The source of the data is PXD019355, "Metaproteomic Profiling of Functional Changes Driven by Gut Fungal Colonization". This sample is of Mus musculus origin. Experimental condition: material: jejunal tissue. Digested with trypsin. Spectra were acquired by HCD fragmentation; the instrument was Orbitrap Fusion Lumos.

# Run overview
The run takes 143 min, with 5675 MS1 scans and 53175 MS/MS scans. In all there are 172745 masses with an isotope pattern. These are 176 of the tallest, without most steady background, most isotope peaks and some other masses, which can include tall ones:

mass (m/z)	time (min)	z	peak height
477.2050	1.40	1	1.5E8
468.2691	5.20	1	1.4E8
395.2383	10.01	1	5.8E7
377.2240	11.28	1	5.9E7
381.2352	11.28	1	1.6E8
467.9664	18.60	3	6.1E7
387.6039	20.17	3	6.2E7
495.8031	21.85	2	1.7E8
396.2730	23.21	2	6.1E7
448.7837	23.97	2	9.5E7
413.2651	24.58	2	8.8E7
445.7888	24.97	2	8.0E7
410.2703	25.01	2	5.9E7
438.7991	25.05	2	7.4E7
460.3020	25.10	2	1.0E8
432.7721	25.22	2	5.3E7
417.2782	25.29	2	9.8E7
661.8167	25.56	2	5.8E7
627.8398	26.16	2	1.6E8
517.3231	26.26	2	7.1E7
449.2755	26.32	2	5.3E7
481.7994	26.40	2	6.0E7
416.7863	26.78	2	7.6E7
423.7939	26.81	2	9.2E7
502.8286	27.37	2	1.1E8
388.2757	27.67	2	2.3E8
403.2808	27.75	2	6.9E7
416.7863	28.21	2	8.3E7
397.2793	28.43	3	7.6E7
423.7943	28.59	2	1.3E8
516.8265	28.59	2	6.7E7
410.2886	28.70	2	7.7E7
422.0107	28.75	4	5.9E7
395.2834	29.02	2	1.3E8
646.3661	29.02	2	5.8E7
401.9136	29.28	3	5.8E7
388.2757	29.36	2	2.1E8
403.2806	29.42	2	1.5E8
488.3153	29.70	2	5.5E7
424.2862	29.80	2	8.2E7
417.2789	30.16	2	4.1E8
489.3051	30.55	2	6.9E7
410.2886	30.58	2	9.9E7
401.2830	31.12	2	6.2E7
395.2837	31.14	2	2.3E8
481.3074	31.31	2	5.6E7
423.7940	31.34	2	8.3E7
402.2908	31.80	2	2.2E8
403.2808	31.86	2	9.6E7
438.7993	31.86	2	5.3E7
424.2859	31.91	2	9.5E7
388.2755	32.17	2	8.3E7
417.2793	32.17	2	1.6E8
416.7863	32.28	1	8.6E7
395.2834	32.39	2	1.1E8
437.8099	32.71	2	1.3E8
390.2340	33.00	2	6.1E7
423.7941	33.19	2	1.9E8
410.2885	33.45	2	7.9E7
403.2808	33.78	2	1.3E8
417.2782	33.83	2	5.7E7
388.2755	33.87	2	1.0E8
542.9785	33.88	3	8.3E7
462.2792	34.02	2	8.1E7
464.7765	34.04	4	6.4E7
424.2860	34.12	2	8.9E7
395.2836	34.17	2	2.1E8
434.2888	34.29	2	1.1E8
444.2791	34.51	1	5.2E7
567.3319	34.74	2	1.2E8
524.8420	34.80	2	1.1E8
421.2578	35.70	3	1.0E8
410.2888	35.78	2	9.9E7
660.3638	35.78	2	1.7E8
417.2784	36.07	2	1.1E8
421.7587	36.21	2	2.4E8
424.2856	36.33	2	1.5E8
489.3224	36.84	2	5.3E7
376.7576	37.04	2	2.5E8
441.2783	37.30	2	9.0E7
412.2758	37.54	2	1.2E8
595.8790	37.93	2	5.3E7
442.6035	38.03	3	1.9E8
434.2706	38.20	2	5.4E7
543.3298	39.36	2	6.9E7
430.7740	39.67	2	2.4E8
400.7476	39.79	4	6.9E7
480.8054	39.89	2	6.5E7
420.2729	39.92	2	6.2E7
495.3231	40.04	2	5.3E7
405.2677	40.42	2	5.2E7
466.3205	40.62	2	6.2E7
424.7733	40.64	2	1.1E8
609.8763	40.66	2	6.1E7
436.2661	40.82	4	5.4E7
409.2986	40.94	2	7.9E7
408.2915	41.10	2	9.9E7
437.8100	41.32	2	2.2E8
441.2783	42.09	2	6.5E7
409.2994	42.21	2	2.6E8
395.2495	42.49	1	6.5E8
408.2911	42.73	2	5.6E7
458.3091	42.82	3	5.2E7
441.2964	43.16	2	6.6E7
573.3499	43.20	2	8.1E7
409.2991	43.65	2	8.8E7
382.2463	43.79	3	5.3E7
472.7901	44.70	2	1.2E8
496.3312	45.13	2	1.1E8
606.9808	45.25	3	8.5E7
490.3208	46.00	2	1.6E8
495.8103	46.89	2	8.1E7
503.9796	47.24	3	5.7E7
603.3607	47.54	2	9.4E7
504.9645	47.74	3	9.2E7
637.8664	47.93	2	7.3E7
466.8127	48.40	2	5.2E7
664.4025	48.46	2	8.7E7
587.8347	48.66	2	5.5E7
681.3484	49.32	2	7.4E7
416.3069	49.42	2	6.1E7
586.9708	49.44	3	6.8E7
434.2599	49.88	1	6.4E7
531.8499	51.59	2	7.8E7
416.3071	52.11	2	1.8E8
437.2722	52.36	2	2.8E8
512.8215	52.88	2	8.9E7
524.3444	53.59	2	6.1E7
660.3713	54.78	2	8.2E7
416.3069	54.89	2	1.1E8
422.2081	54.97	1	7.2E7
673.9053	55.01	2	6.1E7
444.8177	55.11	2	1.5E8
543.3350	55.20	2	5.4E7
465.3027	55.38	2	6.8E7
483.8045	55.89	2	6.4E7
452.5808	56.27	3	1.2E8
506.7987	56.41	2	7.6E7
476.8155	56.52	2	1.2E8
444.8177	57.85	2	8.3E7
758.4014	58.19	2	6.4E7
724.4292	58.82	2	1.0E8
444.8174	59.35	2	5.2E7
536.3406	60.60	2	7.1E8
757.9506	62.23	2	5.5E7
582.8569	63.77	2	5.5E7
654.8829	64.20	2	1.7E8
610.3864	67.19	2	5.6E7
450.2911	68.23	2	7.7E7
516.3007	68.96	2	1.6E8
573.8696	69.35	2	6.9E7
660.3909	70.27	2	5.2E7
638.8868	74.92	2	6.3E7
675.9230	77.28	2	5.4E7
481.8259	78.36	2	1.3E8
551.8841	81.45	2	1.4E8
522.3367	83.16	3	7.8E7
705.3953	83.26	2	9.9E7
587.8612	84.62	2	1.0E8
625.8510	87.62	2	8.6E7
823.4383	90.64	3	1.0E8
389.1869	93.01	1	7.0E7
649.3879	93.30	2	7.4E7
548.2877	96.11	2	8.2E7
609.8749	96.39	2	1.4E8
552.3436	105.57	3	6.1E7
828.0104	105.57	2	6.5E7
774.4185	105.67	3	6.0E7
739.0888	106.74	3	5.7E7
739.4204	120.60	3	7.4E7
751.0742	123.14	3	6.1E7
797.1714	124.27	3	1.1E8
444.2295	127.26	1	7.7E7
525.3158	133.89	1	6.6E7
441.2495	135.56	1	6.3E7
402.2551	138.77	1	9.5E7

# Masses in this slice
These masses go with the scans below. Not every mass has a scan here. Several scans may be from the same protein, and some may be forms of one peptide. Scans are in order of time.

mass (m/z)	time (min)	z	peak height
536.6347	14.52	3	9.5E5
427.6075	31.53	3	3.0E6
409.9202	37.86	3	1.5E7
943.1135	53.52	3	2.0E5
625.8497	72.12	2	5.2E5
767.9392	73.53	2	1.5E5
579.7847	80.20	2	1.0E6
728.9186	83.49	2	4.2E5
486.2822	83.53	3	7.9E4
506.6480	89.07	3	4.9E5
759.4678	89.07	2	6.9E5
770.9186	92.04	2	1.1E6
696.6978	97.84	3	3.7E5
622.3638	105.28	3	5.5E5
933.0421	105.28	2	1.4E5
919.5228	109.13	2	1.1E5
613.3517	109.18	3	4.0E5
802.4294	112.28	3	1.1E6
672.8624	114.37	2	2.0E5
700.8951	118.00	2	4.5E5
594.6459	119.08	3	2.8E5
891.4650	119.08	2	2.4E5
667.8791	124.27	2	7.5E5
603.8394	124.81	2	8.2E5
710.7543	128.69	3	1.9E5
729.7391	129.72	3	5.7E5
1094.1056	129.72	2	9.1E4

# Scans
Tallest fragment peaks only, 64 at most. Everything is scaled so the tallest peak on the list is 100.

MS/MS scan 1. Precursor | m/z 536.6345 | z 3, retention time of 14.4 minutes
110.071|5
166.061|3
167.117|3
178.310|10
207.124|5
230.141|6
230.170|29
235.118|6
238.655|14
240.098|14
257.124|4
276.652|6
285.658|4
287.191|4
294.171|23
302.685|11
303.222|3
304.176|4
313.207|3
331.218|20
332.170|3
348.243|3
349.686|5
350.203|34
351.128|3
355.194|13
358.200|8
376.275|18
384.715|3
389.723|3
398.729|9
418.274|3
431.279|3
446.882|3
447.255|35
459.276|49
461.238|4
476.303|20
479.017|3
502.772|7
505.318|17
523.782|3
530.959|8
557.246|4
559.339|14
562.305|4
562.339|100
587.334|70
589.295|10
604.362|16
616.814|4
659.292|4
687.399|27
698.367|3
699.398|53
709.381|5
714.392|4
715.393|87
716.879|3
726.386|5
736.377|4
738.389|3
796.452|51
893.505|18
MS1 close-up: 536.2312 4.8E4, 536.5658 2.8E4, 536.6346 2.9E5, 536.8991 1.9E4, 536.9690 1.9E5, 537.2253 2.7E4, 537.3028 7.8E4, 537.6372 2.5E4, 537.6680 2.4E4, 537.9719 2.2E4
Annotation: imm. H 110.071, int PH-CO 207.124, tag ion 230.170, int PH 235.118, int QQ 257.124, a1 303.222, b1 331.218, int PPH 332.170, y4 2+ 350.203, y1 376.275, y5-H2O 2+ 389.723, y5 2+ 398.729, a2 431.279, y6 2+ 447.255, b2 459.276, y7-NH3 2+ 502.772, y2 505.318, b7 2+ 523.782, parent-NH3 3+ 530.959, a3 559.339, y3 562.339, b3 587.334, b9 2+ 616.814, a4 687.399, b4-NH3 698.367, y4 699.398, b4 715.393, y5 796.452, y6 893.505
ID: [TMT6plex]-TQQQPPHGEK[TMT6plex]
Estimated confidence: 99%
Other contenders: -

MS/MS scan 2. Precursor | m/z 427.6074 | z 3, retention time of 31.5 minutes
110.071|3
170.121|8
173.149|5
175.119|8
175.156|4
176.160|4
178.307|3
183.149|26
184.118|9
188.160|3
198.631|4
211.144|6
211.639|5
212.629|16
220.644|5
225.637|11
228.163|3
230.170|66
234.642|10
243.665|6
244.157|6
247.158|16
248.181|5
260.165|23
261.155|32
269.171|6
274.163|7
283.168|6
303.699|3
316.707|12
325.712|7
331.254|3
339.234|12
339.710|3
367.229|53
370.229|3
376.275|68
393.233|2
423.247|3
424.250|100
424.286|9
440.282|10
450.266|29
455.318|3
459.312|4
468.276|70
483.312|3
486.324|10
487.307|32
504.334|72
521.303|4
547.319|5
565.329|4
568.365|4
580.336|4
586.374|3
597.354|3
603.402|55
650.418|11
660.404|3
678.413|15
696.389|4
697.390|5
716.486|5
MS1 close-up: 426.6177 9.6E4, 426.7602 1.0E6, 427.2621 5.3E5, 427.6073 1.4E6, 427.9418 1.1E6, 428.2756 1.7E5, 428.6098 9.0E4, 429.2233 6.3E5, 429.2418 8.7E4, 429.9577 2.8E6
Annotation: no assignments
ID: none found

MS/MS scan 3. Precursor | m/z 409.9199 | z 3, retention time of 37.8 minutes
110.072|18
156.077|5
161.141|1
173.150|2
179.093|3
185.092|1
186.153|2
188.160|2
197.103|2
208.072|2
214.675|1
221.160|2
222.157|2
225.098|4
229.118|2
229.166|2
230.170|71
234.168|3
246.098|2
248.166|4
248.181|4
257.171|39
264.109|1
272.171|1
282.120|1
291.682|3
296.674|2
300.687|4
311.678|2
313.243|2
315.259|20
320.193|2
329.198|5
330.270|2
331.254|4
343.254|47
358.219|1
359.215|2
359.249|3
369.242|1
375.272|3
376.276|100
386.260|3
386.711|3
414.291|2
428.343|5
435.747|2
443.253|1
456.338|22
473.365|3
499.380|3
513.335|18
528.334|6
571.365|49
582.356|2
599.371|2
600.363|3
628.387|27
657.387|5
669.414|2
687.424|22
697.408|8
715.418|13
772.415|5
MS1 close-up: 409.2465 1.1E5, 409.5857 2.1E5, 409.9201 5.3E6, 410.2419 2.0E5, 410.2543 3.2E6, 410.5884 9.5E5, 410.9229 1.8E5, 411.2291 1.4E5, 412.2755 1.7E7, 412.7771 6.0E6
Annotation: no assignments
ID: no confident match

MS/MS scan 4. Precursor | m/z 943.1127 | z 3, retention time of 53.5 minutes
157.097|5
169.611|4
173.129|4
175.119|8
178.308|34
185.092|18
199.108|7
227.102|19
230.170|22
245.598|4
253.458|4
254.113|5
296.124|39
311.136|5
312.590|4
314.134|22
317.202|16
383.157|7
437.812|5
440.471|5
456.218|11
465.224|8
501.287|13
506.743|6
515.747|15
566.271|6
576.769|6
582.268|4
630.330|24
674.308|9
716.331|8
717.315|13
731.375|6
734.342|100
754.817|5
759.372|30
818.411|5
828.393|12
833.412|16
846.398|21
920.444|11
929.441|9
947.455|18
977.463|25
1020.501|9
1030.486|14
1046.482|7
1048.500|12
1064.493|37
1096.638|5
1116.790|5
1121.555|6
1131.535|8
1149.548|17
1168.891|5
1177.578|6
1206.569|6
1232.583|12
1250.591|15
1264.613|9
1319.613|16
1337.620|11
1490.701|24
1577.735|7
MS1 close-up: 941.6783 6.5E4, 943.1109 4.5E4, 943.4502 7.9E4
Annotation: int PS-CO 157.097, y1 175.119, int PS 185.092, int PE-CO 199.108, int PE 227.102, tag ion 230.170, int PSE-H2O 296.124, int PSE 314.134, b1 317.202, b3 501.287, b4 630.330, y8-H2O 716.331, y8-NH3 717.315, a5 731.375, y8 734.342, b5 759.372, a6 818.411, b6-H2O 828.393, y9 833.412, b6 846.398, y10 920.444, b7-H2O 929.441, b7 947.455, y11 977.463, a8 1020.501, b8-H2O 1030.486, y12-H2O 1046.482, b8 1048.500, y12 1064.493, a9 1121.555, b9-H2O 1131.535, b9 1149.548, y13 1177.578, b10-H2O 1232.583, b10 1250.591, y14 1264.613, b11-H2O 1319.613, b11 1337.620, y16 1490.701, y17 1577.735
ID: [TMT6plex]-SPSEESTTTTSPESISGSVPSSGSSGR
Estimated confidence: 99%
Other contenders: -

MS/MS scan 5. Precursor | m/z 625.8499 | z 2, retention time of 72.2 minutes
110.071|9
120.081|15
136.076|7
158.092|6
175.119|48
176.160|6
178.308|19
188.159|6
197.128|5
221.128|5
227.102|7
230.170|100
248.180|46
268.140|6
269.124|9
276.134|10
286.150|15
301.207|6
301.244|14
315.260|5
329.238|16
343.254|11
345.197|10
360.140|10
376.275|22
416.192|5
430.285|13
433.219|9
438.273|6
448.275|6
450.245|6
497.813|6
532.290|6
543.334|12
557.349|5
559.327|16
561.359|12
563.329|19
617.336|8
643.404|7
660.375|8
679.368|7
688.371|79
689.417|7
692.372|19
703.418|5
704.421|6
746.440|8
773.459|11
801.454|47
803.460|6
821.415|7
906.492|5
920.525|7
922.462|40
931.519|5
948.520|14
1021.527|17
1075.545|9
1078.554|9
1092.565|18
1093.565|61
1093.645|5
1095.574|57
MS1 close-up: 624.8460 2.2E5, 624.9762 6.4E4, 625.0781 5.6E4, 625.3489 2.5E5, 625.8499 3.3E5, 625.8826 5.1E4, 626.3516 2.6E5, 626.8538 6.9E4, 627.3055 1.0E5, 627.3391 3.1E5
Annotation: imm. F 120.081, y1-NH3 158.092, y1 175.119, tag ion 230.170, y2-NH3 286.150, a1 301.244, b1 329.238, int TEE 360.140, b2 430.285, y3-NH3 433.219, y3 450.245, b3 559.327, y4 563.329, parent-NH3 2+ 617.336, a4 660.375, b4 688.371, y5 692.372, a5 773.459, b5 801.454, y6 821.415, a6 920.525, y7 922.462, b6 948.520
ID: [TMT6plex]-VTEELFQR
Estimated confidence: 99%
Other contenders: -

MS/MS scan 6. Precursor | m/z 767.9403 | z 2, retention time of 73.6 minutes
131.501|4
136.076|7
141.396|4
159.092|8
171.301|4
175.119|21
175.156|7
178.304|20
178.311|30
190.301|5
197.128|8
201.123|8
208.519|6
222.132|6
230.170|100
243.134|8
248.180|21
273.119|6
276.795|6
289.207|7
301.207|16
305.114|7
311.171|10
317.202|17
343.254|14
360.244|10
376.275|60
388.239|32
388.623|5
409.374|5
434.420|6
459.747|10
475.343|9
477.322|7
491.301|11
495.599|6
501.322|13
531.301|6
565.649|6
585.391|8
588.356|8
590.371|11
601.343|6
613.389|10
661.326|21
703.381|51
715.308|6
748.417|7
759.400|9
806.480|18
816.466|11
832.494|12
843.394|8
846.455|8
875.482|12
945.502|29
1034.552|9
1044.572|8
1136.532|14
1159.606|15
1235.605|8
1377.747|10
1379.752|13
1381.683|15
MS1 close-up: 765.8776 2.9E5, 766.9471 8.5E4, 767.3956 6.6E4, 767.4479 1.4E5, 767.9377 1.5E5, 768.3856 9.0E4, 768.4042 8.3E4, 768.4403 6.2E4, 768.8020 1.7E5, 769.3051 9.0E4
Annotation: tag ion 230.170, a1 289.207, b1 317.202, a2 360.244, y1 376.275, b2 388.239, y2 491.301, b3 501.322, b4 588.356, y3 590.371, b5 703.381, b6 816.466, y5 832.494, b7 945.502, y7 1034.552, b8 1044.572, b9 1159.606
ID: [TMT6plex]-SAISDIEVDK[TMT6plex]
Estimated confidence: 99%
Other contenders: -

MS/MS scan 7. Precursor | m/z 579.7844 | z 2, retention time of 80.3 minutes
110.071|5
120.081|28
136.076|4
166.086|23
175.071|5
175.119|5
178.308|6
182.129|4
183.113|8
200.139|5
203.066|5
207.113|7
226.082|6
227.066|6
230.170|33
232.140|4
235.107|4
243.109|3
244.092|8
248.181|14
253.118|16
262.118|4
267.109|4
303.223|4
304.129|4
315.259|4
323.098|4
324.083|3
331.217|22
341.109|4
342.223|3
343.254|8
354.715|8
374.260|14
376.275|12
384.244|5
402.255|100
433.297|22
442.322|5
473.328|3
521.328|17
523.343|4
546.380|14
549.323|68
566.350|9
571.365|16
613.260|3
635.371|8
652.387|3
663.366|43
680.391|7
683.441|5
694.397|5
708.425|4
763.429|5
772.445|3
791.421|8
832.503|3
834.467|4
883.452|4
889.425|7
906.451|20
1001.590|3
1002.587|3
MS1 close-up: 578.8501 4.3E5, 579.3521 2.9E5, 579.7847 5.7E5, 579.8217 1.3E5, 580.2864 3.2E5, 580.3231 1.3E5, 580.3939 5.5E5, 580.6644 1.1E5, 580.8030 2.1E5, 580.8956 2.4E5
Annotation: imm. F 120.081, y1 166.086, int DS-CO 175.071, int DS 203.066, tag ion 230.170, y2-H2O 235.107, int NQ 243.109, int QD 244.092, y2 253.118, int FN 262.118, a1 303.223, b1 331.217, a2 374.260, b2-H2O 384.244, b2 402.255, a3 521.328, b3 549.323, a4 635.371, b4 663.366, a5 763.429, b5 791.421, b6-NH3 889.425, b6 906.451
ID: [TMT6plex]-TAFNQDSF
Estimated confidence: 99%
Other contenders: -

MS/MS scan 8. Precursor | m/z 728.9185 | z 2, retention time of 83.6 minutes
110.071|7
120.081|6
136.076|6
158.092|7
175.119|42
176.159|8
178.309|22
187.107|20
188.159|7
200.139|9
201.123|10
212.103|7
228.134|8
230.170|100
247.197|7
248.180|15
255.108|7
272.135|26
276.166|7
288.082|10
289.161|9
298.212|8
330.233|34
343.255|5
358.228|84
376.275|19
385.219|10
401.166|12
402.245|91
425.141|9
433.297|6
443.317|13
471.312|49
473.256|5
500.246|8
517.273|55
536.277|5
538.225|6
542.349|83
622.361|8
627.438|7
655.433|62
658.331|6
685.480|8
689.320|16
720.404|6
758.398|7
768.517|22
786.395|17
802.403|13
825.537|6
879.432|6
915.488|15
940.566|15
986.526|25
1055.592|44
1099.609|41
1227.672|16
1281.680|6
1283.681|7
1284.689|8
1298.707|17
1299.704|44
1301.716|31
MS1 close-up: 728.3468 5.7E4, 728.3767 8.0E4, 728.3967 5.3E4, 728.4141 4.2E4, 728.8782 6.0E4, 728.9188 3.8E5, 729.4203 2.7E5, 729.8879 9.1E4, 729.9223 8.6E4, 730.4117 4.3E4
Annotation: y1-NH3 158.092, y1 175.119, int IN-CO 200.139, int IN 228.134, tag ion 230.170, y2-NH3 272.135, int GDD 288.082, y2 289.161, int LAL 298.212, a1 330.233, b1 358.228, y3-NH3 385.219, int IGDD 401.166, y3 402.245, a2 443.317, b2 471.312, y4-NH3 500.246, y4 517.273, b3 542.349, a4 627.438, b4 655.433, y6 689.320, parent-NH3 2+ 720.404, b5 768.517, y7 802.403, b6 825.537, y8 915.488, b7 940.566, y9 986.526, b8 1055.592, y10 1099.609
ID: [TMT6plex]-QLALIGDDINR
Estimated confidence: 99%
Other contenders: -

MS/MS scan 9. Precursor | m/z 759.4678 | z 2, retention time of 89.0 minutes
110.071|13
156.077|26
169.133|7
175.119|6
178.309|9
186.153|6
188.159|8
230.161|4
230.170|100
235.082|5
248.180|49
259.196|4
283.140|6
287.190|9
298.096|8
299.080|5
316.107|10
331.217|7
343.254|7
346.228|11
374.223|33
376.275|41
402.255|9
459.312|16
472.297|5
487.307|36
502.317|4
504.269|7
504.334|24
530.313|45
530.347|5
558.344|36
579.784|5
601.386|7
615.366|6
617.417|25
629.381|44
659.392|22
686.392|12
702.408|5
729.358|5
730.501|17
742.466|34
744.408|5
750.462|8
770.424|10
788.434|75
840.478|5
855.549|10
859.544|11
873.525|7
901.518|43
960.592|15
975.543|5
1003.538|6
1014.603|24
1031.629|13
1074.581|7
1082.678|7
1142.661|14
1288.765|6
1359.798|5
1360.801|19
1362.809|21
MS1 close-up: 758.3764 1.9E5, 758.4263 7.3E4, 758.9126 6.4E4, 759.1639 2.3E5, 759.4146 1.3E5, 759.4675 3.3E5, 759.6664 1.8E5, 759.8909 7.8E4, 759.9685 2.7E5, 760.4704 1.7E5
Annotation: tag ion 230.170, a1 259.196, b1 287.190, a2 346.228, b2 374.223, y1 376.275, a3 459.312, b3 487.307, y2 504.334, a4 530.347, b4 558.344, y3 617.417, b5 659.392, y4 730.501, parent-H2O 2+ 750.462, b6-H2O 770.424, b6 788.434, y5 859.544, a7 873.525, b7 901.518, y6 960.592, b8 1014.603, y7 1031.629, b9 1142.661
ID: [TMT6plex]-GSLATEILQK[TMT6plex]
Estimated confidence: 99%
Other contenders: -

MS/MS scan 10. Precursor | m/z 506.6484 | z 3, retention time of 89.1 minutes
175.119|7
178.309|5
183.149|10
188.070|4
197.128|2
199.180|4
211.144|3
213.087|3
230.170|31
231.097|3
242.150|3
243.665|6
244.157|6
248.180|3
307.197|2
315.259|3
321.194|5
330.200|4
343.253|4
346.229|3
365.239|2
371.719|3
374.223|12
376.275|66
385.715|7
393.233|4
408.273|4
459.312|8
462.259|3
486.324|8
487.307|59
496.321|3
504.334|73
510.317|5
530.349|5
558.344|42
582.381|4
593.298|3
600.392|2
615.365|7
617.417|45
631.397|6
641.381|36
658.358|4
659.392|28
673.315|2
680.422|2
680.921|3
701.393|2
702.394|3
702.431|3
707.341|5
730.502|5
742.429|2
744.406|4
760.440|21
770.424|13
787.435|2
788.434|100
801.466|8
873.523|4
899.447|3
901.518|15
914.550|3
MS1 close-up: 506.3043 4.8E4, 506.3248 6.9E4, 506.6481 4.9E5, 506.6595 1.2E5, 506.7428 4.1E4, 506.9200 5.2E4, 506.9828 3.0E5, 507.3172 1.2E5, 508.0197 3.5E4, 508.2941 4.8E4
The same neutral mass as scan 9, at another charge and at about the same time. The peaks in common include scan 9's b4, b5, b6, b7, y1, y2, y3 and y4.
Annotation: int TE-H2O 213.087, tag ion 230.170, int TE 231.097, int LQ 242.150, y2-NH3 2+ 244.157, a2 346.229, b2 374.223, y1 376.275, a3 459.312, y2-H2O 486.324, b3 487.307, y2 504.334, a4 530.349, b4 558.344, y3-NH3 600.392, y3 617.417, a5 631.397, b5-H2O 641.381, b5 659.392, y4 730.502, a6 760.440, b6-H2O 770.424, b6 788.434, a7 873.523, b7 901.518
ID: [TMT6plex]-GSLATEILQK[TMT6plex]
Estimated confidence: 99%
Other contenders: -

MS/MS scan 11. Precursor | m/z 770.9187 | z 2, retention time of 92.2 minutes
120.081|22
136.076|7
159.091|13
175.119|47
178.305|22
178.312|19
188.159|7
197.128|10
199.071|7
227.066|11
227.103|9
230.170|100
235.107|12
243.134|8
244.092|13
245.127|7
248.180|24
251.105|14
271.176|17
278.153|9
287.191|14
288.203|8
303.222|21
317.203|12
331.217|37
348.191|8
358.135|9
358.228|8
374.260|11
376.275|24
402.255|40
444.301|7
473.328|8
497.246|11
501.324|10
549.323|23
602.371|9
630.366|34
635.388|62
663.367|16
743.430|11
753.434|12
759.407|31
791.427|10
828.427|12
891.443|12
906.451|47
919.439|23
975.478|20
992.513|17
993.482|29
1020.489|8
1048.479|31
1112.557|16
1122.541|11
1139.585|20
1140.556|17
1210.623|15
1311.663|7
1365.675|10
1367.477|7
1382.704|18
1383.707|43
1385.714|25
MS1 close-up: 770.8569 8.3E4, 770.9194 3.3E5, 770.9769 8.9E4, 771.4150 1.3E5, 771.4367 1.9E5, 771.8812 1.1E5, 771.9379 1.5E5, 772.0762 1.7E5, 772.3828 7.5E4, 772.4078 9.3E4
Compared with scan 7, the neutral mass is about 382.27 Da heavier. Shared peaks include that scan's b1, b2, b3, b4, b5 and b6. Shifted by that mass: scan 7's y2 to 635.388 (y5 here).
Annotation: imm. F 120.081, y1 175.119, tag ion 230.170, int SF 235.107, int QD 244.092, y2-NH3 271.176, y2 288.203, a1 303.222, b1 331.217, int SFL 348.191, int NQD 358.135, a2 374.260, b2 402.255, b3 549.323, y5 635.388, b4 663.367, b5 791.427, b6 906.451, b7-H2O 975.478, y8 992.513, b7 993.482, a8 1112.557, b8-H2O 1122.541, y9 1139.585, b8 1140.556, y10 1210.623
ID: [TMT6plex]-TAFNQDSFLLR
Estimated confidence: 99%
Other contenders: -

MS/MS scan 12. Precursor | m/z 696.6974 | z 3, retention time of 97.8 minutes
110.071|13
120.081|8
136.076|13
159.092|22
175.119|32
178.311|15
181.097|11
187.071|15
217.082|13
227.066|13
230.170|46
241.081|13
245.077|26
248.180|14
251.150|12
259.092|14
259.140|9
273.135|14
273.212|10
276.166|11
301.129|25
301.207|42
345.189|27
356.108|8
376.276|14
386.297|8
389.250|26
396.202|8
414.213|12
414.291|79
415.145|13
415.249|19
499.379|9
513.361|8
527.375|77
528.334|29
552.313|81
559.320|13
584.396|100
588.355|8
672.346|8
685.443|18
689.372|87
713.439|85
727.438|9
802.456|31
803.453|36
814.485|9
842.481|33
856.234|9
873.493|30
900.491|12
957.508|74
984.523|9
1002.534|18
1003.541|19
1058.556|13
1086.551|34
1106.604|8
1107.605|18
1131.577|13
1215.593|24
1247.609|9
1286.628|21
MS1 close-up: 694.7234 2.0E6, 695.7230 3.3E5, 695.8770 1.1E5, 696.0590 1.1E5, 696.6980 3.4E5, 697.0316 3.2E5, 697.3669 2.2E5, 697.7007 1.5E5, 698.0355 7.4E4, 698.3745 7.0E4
Annotation: imm. H 110.071, imm. Y 136.076, y1 175.119, int GE 187.071, int ED-CO 217.082, int ED-H2O 227.066, tag ion 230.170, int EE-H2O 241.081, int ED 245.077, int LH 251.150, int EE 259.092, y2-NH3 259.140, int HY-CO 273.135, a1 273.212, y2 276.166, int HY 301.129, b1 301.207, y5 2+ 345.189, a2 386.297, y3 389.250, int LHY 414.213, b2 414.291, a3 499.379, b3 527.375, y4 552.313, b4 584.396, y5-NH3 672.346, a5 685.443, y5 689.372, b5 713.439, y6 802.456, a6 814.485, b6 842.481, y7 873.493, b7 957.508, y8-H2O 984.523, y8 1002.534, y8 13C 1003.541, a8 1058.556, b8 1086.551, y9 1131.577, b9 1215.593, b10 1286.628
ID: [TMT6plex]-ALLGEEDEEALHYLTR
Estimated confidence: 99%
Other contenders: -

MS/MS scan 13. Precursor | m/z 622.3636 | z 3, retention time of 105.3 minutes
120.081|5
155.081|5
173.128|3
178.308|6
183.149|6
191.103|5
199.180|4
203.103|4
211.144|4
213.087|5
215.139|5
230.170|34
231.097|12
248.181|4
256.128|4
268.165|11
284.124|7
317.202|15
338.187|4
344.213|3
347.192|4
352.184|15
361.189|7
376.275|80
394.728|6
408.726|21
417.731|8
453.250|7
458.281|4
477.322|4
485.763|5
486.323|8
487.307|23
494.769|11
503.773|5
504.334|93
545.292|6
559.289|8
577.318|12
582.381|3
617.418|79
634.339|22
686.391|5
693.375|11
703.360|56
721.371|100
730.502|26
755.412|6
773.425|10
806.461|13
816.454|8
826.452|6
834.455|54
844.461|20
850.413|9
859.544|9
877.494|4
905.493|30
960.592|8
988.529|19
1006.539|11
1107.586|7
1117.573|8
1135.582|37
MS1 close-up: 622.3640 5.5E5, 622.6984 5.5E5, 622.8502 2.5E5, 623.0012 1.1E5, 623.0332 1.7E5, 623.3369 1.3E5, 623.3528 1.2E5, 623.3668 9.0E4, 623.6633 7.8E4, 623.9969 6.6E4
Against scan 10, this peptide measures about 347.15 Da heavier. Shared peaks include that scan's y1, y2, y3 and y4. Shifted by that mass: scan 10's b2 to 721.371 (b5 here), b3 to 834.455 (b6 here), b4 to 905.493 (b7 here), b5 to 1006.539 (b8 here), b6 to 1135.582 (b9 here).
Annotation: int TE-CO 203.103, int TE-H2O 213.087, tag ion 230.170, int TE 231.097, b1 317.202, y1 376.275, y2-H2O 486.323, y2-NH3 487.307, y2 504.334, b3 577.318, y3 617.418, b4 634.339, a5 693.375, b5-H2O 703.360, b5 721.371, y4 730.502, a6 806.461, b6 834.455, y5 859.544, a7 877.494, b7 905.493, y6 960.592, b8-H2O 988.529, b8 1006.539, a9 1107.586, b9-H2O 1117.573, b9 1135.582
ID: [TMT6plex]-SPYGSLATEILQK[TMT6plex]
Estimated confidence: 99%
Other contenders: -

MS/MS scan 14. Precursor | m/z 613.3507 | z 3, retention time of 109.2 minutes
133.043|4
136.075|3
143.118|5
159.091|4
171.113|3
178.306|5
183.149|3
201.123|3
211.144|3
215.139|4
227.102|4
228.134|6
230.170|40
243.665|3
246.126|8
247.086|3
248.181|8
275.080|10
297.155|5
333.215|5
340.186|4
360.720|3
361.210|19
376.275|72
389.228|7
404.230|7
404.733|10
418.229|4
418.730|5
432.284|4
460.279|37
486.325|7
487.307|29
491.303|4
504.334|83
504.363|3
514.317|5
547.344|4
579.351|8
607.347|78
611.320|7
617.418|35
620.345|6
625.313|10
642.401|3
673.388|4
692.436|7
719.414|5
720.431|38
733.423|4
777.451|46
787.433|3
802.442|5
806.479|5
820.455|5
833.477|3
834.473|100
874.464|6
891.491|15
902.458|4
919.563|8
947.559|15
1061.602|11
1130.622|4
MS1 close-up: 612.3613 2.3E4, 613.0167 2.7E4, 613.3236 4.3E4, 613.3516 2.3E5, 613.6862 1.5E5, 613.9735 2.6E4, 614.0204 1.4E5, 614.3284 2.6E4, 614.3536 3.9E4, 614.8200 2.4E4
Annotation: imm. C(cam) 133.043, int IG-CO 143.118, int IG 171.113, int IN 228.134, tag ion 230.170, int NC[Carbamidomethyl]-CO 247.086, int NC[Carbamidomethyl] 275.080, a1 333.215, b1 361.210, y1 376.275, y4 2+ 389.228, a2 432.284, b2 460.279, y2-H2O 486.325, y2-NH3 487.307, y2 504.334, a3 579.351, b3 607.347, y3 617.418, a4 692.436, b4 720.431, b5 777.451, a6 806.479, b6 834.473, y5-NH3 874.464, y5 891.491, a7 919.563, b7 947.559, b8 1061.602
ID: [TMT6plex]-MVFIGGINC[Carbamidomethyl]LQK[TMT6plex]
Estimated confidence: 99%
Other contenders: -

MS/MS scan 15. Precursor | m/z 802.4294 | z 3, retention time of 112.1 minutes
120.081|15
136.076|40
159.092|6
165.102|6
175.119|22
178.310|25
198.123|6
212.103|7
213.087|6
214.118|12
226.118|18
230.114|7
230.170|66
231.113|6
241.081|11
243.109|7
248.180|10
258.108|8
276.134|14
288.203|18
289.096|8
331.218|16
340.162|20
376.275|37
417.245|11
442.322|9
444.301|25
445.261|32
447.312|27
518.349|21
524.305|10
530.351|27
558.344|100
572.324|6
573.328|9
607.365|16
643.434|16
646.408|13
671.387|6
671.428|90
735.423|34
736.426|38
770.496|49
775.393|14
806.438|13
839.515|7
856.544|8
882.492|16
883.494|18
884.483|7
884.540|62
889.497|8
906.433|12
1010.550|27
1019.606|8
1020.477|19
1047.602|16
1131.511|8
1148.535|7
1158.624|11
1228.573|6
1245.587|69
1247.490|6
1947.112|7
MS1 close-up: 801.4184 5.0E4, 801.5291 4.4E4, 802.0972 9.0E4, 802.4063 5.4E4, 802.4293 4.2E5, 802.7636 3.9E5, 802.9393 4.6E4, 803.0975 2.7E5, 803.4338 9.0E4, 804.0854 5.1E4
Annotation: imm. Y 136.076, y1 175.119, int PQ-CO 198.123, int TQ-H2O 212.103, int VN 214.118, int PQ 226.118, int TQ 230.114, tag ion 230.170, int QN 243.109, int QE 258.108, y2 288.203, b1 331.218, int PQN 340.162, y3 417.245, b2 445.261, a3 530.351, b3 558.344, a4 643.434, b4 671.428, b5 770.496, y6 775.393, a6 856.544, b6 884.540, y7 906.433, a7 1019.606, y8 1020.477, b7 1047.602, y9-NH3 1131.511, y9 1148.535, y10 1245.587
ID: [TMT6plex]-TNLIVNYLPQNMTQEELR
Estimated confidence: 99%
Other contenders: -
Likely interfering peptide: [TMT6plex]-TIYQFQFQEALC[Carbamidomethyl]QAAK[TMT6plex] (3+, m/z 802.09): y1 376.275, b2 444.301, y2 447.312, y3 518.349, b3 607.365, y4 646.408, b4 735.423, y5 806.438, b5 882.492, b6 1010.550

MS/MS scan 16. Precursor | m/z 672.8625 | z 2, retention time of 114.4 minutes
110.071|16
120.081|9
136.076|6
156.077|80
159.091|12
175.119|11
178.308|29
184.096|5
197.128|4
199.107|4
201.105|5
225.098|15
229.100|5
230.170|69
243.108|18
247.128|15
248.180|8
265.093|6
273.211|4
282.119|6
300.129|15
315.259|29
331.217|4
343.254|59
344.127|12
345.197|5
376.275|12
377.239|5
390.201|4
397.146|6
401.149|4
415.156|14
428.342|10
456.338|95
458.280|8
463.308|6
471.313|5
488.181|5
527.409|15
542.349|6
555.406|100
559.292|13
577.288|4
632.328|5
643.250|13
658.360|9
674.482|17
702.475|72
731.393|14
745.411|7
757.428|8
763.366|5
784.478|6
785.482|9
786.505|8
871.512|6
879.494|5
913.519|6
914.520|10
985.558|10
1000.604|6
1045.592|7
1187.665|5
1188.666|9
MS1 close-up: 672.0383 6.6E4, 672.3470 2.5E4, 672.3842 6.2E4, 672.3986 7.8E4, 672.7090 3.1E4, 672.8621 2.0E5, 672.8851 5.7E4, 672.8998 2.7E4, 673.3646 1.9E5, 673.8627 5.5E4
Annotation: imm. H 110.071, imm. F 120.081, y1 156.077, int PM-CO 201.105, y2-H2O 225.098, int PM 229.100, tag ion 230.170, y2 243.108, y3-H2O 282.119, y3 300.129, a1 315.259, b1 343.254, int PMD 344.127, y4-H2O 397.146, int PMDG 401.149, y4 415.156, a2 428.342, b2 456.338, int PMDGS 488.181, a3 527.409, b3 555.406, y6 643.250, a4 674.482, b4 702.475, b7 1045.592
ID: [TMT6plex]-LLVFPMDGSH
Estimated confidence: 99%
Other contenders: -

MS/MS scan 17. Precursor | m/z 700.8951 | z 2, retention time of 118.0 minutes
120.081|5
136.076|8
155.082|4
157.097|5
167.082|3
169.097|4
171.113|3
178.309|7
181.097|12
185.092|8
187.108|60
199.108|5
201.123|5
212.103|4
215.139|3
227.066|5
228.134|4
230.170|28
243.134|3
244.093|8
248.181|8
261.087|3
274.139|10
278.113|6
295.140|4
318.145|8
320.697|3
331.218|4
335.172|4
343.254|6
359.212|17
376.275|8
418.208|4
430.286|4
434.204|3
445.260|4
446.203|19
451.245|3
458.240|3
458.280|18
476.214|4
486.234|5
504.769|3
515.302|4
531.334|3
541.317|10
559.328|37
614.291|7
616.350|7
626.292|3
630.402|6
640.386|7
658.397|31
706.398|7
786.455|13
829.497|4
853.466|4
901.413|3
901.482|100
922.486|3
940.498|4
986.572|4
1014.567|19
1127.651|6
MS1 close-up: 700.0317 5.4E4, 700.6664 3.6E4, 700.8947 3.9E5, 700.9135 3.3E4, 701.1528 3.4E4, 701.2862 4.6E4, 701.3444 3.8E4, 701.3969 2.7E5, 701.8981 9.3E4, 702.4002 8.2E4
Annotation: int SP-CO 157.097, int SP-H2O 167.082, y2-H2O 169.097, int SP 185.092, y2 187.108, int VT 201.123, int VQ 228.134, tag ion 230.170, int QD 244.093, y3 274.139, a1 331.218, b1 359.212, a2 430.286, b2 458.280, a3 531.334, b3-H2O 541.317, b3 559.328, a4 630.402, b4-H2O 640.386, b4 658.397, b5 786.455, b6 901.482, a7 986.572, b7 1014.567, b8 1127.651
ID: [TMT6plex]-EVTVQDLLSPA
Estimated confidence: 99%
Other contenders: -

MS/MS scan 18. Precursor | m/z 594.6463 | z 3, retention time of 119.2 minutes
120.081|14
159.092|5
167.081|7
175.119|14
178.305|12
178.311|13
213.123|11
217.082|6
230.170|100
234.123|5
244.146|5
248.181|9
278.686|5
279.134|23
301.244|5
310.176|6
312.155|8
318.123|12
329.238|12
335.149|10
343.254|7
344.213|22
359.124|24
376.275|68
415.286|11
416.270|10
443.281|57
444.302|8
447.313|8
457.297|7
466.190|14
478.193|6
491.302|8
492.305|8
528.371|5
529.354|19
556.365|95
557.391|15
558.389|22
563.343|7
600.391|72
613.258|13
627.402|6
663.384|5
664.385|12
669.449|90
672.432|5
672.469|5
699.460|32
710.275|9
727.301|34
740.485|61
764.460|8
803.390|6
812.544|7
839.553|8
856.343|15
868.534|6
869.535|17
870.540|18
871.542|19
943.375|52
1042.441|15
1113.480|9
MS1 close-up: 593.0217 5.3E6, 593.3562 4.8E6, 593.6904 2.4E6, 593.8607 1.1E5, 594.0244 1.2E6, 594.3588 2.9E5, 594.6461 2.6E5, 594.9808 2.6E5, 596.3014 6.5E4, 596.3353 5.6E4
Annotation: imm. F 120.081, y1 175.119, int SE 217.082, tag ion 230.170, y2-NH3 318.123, y2 335.149, b1 344.213, a2 415.286, b2 443.281, y3 466.190, int SENF 478.193, a3 528.371, b3 556.365, y4 613.258, b4 669.449, y5-NH3 710.275, y5 727.301, b5 740.485, b6 839.553, y6 856.343, y7 943.375, y8 1042.441, y9 1113.480
ID: [TMT6plex]-NVLLAVSENFMC[Carbamidomethyl]R
Estimated confidence: 99%
Other contenders: -

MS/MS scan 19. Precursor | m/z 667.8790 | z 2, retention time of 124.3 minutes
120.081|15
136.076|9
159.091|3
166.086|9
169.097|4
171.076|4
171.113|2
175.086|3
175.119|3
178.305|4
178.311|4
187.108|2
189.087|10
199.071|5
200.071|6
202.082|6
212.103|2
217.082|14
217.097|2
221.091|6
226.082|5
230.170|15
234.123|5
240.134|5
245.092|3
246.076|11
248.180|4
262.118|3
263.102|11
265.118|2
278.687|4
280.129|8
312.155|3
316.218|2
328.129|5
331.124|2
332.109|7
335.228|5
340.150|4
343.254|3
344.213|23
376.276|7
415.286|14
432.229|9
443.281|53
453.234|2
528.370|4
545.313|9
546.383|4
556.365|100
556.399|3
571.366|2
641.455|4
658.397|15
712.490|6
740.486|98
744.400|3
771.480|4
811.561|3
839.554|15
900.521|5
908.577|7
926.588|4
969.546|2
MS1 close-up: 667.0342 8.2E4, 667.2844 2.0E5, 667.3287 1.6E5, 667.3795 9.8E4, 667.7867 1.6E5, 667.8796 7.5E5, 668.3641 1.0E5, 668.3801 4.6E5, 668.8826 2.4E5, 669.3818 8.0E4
Relative to scan 18, this peptide measures about 447.17 Da lighter. Recurring here: scan 18's b1, b2, b3, b5 and b6. Moved by the same mass: that scan's y4 to 166.086 (y1 here), y5 to 280.129 (y2 here).
Annotation: imm. F 120.081, y1 166.086, int VS-H2O 169.097, int AV 171.113, int VS 187.108, int SE-CO 189.087, int SE-H2O 199.071, int SE 217.082, tag ion 230.170, y2-H2O 262.118, y2-NH3 263.102, y2 280.129, a1 316.218, int SEN 331.124, b1 344.213, a2 415.286, b2 443.281, a3 528.370, b3 556.365, a5 712.490, b5 740.486, a6 811.561, b6 839.554, b7-H2O 908.577, b7 926.588
ID: [TMT6plex]-NVLLAVSENF
Estimated confidence: 99%
Other contenders: -

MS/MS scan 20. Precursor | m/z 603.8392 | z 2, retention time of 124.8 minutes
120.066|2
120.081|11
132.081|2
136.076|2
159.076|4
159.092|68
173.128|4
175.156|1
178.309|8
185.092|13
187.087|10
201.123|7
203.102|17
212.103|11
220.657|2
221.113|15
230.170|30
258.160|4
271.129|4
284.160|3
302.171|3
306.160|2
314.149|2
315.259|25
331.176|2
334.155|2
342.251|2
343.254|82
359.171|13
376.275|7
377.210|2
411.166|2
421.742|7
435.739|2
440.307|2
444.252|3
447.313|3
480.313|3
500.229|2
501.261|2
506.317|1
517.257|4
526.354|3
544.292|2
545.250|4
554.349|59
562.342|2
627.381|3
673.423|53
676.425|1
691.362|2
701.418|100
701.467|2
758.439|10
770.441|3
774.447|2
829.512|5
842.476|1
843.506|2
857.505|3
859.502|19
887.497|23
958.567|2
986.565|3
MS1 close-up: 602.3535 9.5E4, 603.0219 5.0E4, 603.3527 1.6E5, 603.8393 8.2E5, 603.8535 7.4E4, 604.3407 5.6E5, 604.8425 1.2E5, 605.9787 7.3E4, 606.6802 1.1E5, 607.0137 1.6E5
Annotation: y1 120.066, imm. F 120.081, imm. W 159.092, int VT-CO 173.128, int VT 201.123, y2-H2O 203.102, int PN 212.103, y2 221.113, tag ion 230.170, y3-H2O 302.171, int FW-CO 306.160, a1 315.259, int FW 334.155, b1 343.254, int PNF 359.171, b2 440.307, a3 526.354, int PNFW 545.250, b3 554.349, a4 673.423, b4 701.418, a5 859.502, b5 887.497, a6 958.567, b6 986.565
ID: [TMT6plex]-IPNFWVTT
Estimated confidence: 99%
Other contenders: -

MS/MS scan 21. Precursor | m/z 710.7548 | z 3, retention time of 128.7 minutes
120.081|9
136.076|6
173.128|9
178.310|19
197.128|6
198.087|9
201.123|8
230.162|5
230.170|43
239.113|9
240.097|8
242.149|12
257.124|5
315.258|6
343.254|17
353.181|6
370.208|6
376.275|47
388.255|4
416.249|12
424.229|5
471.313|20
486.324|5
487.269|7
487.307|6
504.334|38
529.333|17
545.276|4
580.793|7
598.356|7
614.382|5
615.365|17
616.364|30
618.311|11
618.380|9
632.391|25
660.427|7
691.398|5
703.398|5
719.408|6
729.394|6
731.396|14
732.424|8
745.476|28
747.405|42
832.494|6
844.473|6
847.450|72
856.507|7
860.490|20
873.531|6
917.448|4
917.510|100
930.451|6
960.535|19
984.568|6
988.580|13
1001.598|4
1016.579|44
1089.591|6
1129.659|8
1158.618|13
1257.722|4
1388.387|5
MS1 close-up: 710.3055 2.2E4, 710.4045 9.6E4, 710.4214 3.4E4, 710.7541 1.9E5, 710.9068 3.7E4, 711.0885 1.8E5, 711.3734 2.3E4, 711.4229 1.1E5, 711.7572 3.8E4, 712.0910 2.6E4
Annotation: int LS-CO 173.128, int LS 201.123, tag ion 230.170, int IQ 242.149, int QQ 257.124, int IQQ 370.208, y1 376.275, a1 388.255, b1 416.249, y2-H2O 486.324, y2-NH3 487.307, y2 504.334, b2 529.333, b3-H2O 598.356, y3-H2O 614.382, y3-NH3 615.365, b3 616.364, y3 632.391, a4 719.408, b4-H2O 729.394, y4 745.476, b4 747.405, a5 832.494, y5-NH3 856.507, b5 860.490, y5 873.531, b6 917.510, y6-NH3 984.568, a7 988.580, y6 1001.598, b7 1016.579, b8 1129.659, b9 1257.722
ID: [TMT6plex]-WLSMLGVIQQLQQK[TMT6plex]
Estimated confidence: 99%
Other contenders: -

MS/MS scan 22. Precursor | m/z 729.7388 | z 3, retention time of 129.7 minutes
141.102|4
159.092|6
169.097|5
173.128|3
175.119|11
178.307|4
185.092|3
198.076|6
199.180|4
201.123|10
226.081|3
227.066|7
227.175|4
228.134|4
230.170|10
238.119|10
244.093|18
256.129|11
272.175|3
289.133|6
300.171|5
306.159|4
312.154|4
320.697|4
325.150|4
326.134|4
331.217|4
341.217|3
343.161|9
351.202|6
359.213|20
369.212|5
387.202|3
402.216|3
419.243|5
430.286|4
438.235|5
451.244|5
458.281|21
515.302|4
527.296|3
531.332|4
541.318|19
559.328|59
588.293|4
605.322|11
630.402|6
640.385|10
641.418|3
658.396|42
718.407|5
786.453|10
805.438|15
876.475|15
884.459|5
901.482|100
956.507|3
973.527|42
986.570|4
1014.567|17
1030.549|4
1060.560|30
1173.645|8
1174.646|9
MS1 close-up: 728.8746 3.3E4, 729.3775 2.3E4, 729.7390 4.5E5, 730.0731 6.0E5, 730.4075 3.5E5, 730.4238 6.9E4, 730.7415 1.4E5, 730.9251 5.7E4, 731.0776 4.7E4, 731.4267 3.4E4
Against scan 17, this peptide measures about 786.42 Da heavier. Recurring here: that scan's b1, b2, b3, b4, b5, b6 and b7. Moved by the same mass: scan 17's y2 to 973.527 (y8 here), y3 to 1060.560 (y9 here).
Annotation: int PA-CO 141.102, imm. W 159.092, int PA 169.097, int VT-CO 173.128, y1 175.119, int SP 185.092, int LL-CO 199.180, int VT 201.123, int LL 227.175, int VQ 228.134, tag ion 230.170, int SPA-H2O 238.119, int QD 244.093, int SPA 256.129, int IW-CO 272.175, y2-NH3 289.133, int IW 300.171, y2 306.159, a1 331.217, int VQD 343.161, b1 359.213, int LSPA 369.212, int SIW 387.202, y3-NH3 402.216, y3 419.243, a2 430.286, b2 458.281, a3 531.332, b3-H2O 541.318, b3 559.328, y4-NH3 588.293, y4 605.322, a4 630.402, b4-H2O 640.385, b4 658.396, y5 718.407, b5 786.453, y6 805.438, y7 876.475, b6-NH3 884.459, b6 901.482, y8-NH3 956.507, y8 973.527, a7 986.570, b7 1014.567, y9 1060.560, y10 1173.645, y10 13C 1174.646
ID: [TMT6plex]-EVTVQDLLSPASIWLMR
Estimated confidence: 99%
Other contenders: -

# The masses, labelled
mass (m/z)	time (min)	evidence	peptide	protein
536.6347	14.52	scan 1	[TMT6plex]-TQQQPPHGEK[TMT6plex]	Vars1
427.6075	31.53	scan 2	unlabelled	-
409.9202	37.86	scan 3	unlabelled	-
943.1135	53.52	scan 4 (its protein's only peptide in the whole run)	[TMT6plex]-SPSEESTTTTSPESISGSVPSSGSSGR	Rad23a (rests on one peptide)
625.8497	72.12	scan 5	[TMT6plex]-VTEELFQR	Vars1
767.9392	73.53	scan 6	[TMT6plex]-SAISDIEVDK[TMT6plex]	Vars1
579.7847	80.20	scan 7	[TMT6plex]-TAFNQDSF	Ugt1a1
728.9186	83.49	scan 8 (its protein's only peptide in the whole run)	[TMT6plex]-QLALIGDDINR	Bak1 (rests on one peptide)
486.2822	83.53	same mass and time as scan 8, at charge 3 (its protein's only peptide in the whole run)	[TMT6plex]-QLALIGDDINR	Bak1 (rests on one peptide)
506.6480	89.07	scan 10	[TMT6plex]-GSLATEILQK[TMT6plex]	Ugt1a1
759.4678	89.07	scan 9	[TMT6plex]-GSLATEILQK[TMT6plex]	Ugt1a1
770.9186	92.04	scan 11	[TMT6plex]-TAFNQDSFLLR	Ugt1a1
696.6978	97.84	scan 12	[TMT6plex]-ALLGEEDEEALHYLTR	Set
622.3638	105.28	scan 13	[TMT6plex]-SPYGSLATEILQK[TMT6plex]	Ugt1a1
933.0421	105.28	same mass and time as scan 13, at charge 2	[TMT6plex]-SPYGSLATEILQK[TMT6plex]	Ugt1a1
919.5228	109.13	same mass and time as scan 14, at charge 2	[TMT6plex]-MVFIGGINC[Carbamidomethyl]LQK[TMT6plex]	Ugt1a1 (or a close relative)
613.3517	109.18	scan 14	[TMT6plex]-MVFIGGINC[Carbamidomethyl]LQK[TMT6plex]	Ugt1a1 (or a close relative)
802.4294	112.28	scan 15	[TMT6plex]-TNLIVNYLPQNMTQEELR	Elavl1
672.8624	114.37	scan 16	[TMT6plex]-LLVFPMDGSH	Ugt1a1
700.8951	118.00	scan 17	[TMT6plex]-EVTVQDLLSPA	Ugt1a1
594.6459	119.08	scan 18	[TMT6plex]-NVLLAVSENFMC[Carbamidomethyl]R	Ugt1a1
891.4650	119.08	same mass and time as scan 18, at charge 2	[TMT6plex]-NVLLAVSENFMC[Carbamidomethyl]R	Ugt1a1
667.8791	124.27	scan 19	[TMT6plex]-NVLLAVSENF	Ugt1a1
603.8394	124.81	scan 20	[TMT6plex]-IPNFWVTT	Set
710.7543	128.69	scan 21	[TMT6plex]-WLSMLGVIQQLQQK[TMT6plex]	Ugt1a1
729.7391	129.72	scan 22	[TMT6plex]-EVTVQDLLSPASIWLMR	Ugt1a1
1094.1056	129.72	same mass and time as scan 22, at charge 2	[TMT6plex]-EVTVQDLLSPASIWLMR	Ugt1a1

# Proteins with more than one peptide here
- Scans 1, 5 and 6: 3 peptides of Valine--tRNA ligase (Vars1, Q9Z1Q9). These scans cover residues 253-262, 482-491 and 1066-1073 of its 1263 residues.
- Scans 7, 9, 10, 11, 13, 14, 16, 17, 18, 19, 21 and 22: 11 peptides of UDP-glucuronosyltransferase 1A1 (Ugt1a1, Q63886). These scans cover residues 32-55, 100-110, 214-226, 230-259 and 274-285 of its 535 residues. 1 of the peptides could also come from a close relative.
- Scans 12 and 20: 2 peptides of Protein SET (Set, Q9EQU5). These scans cover residues 90-97 and 106-121 of its 289 residues.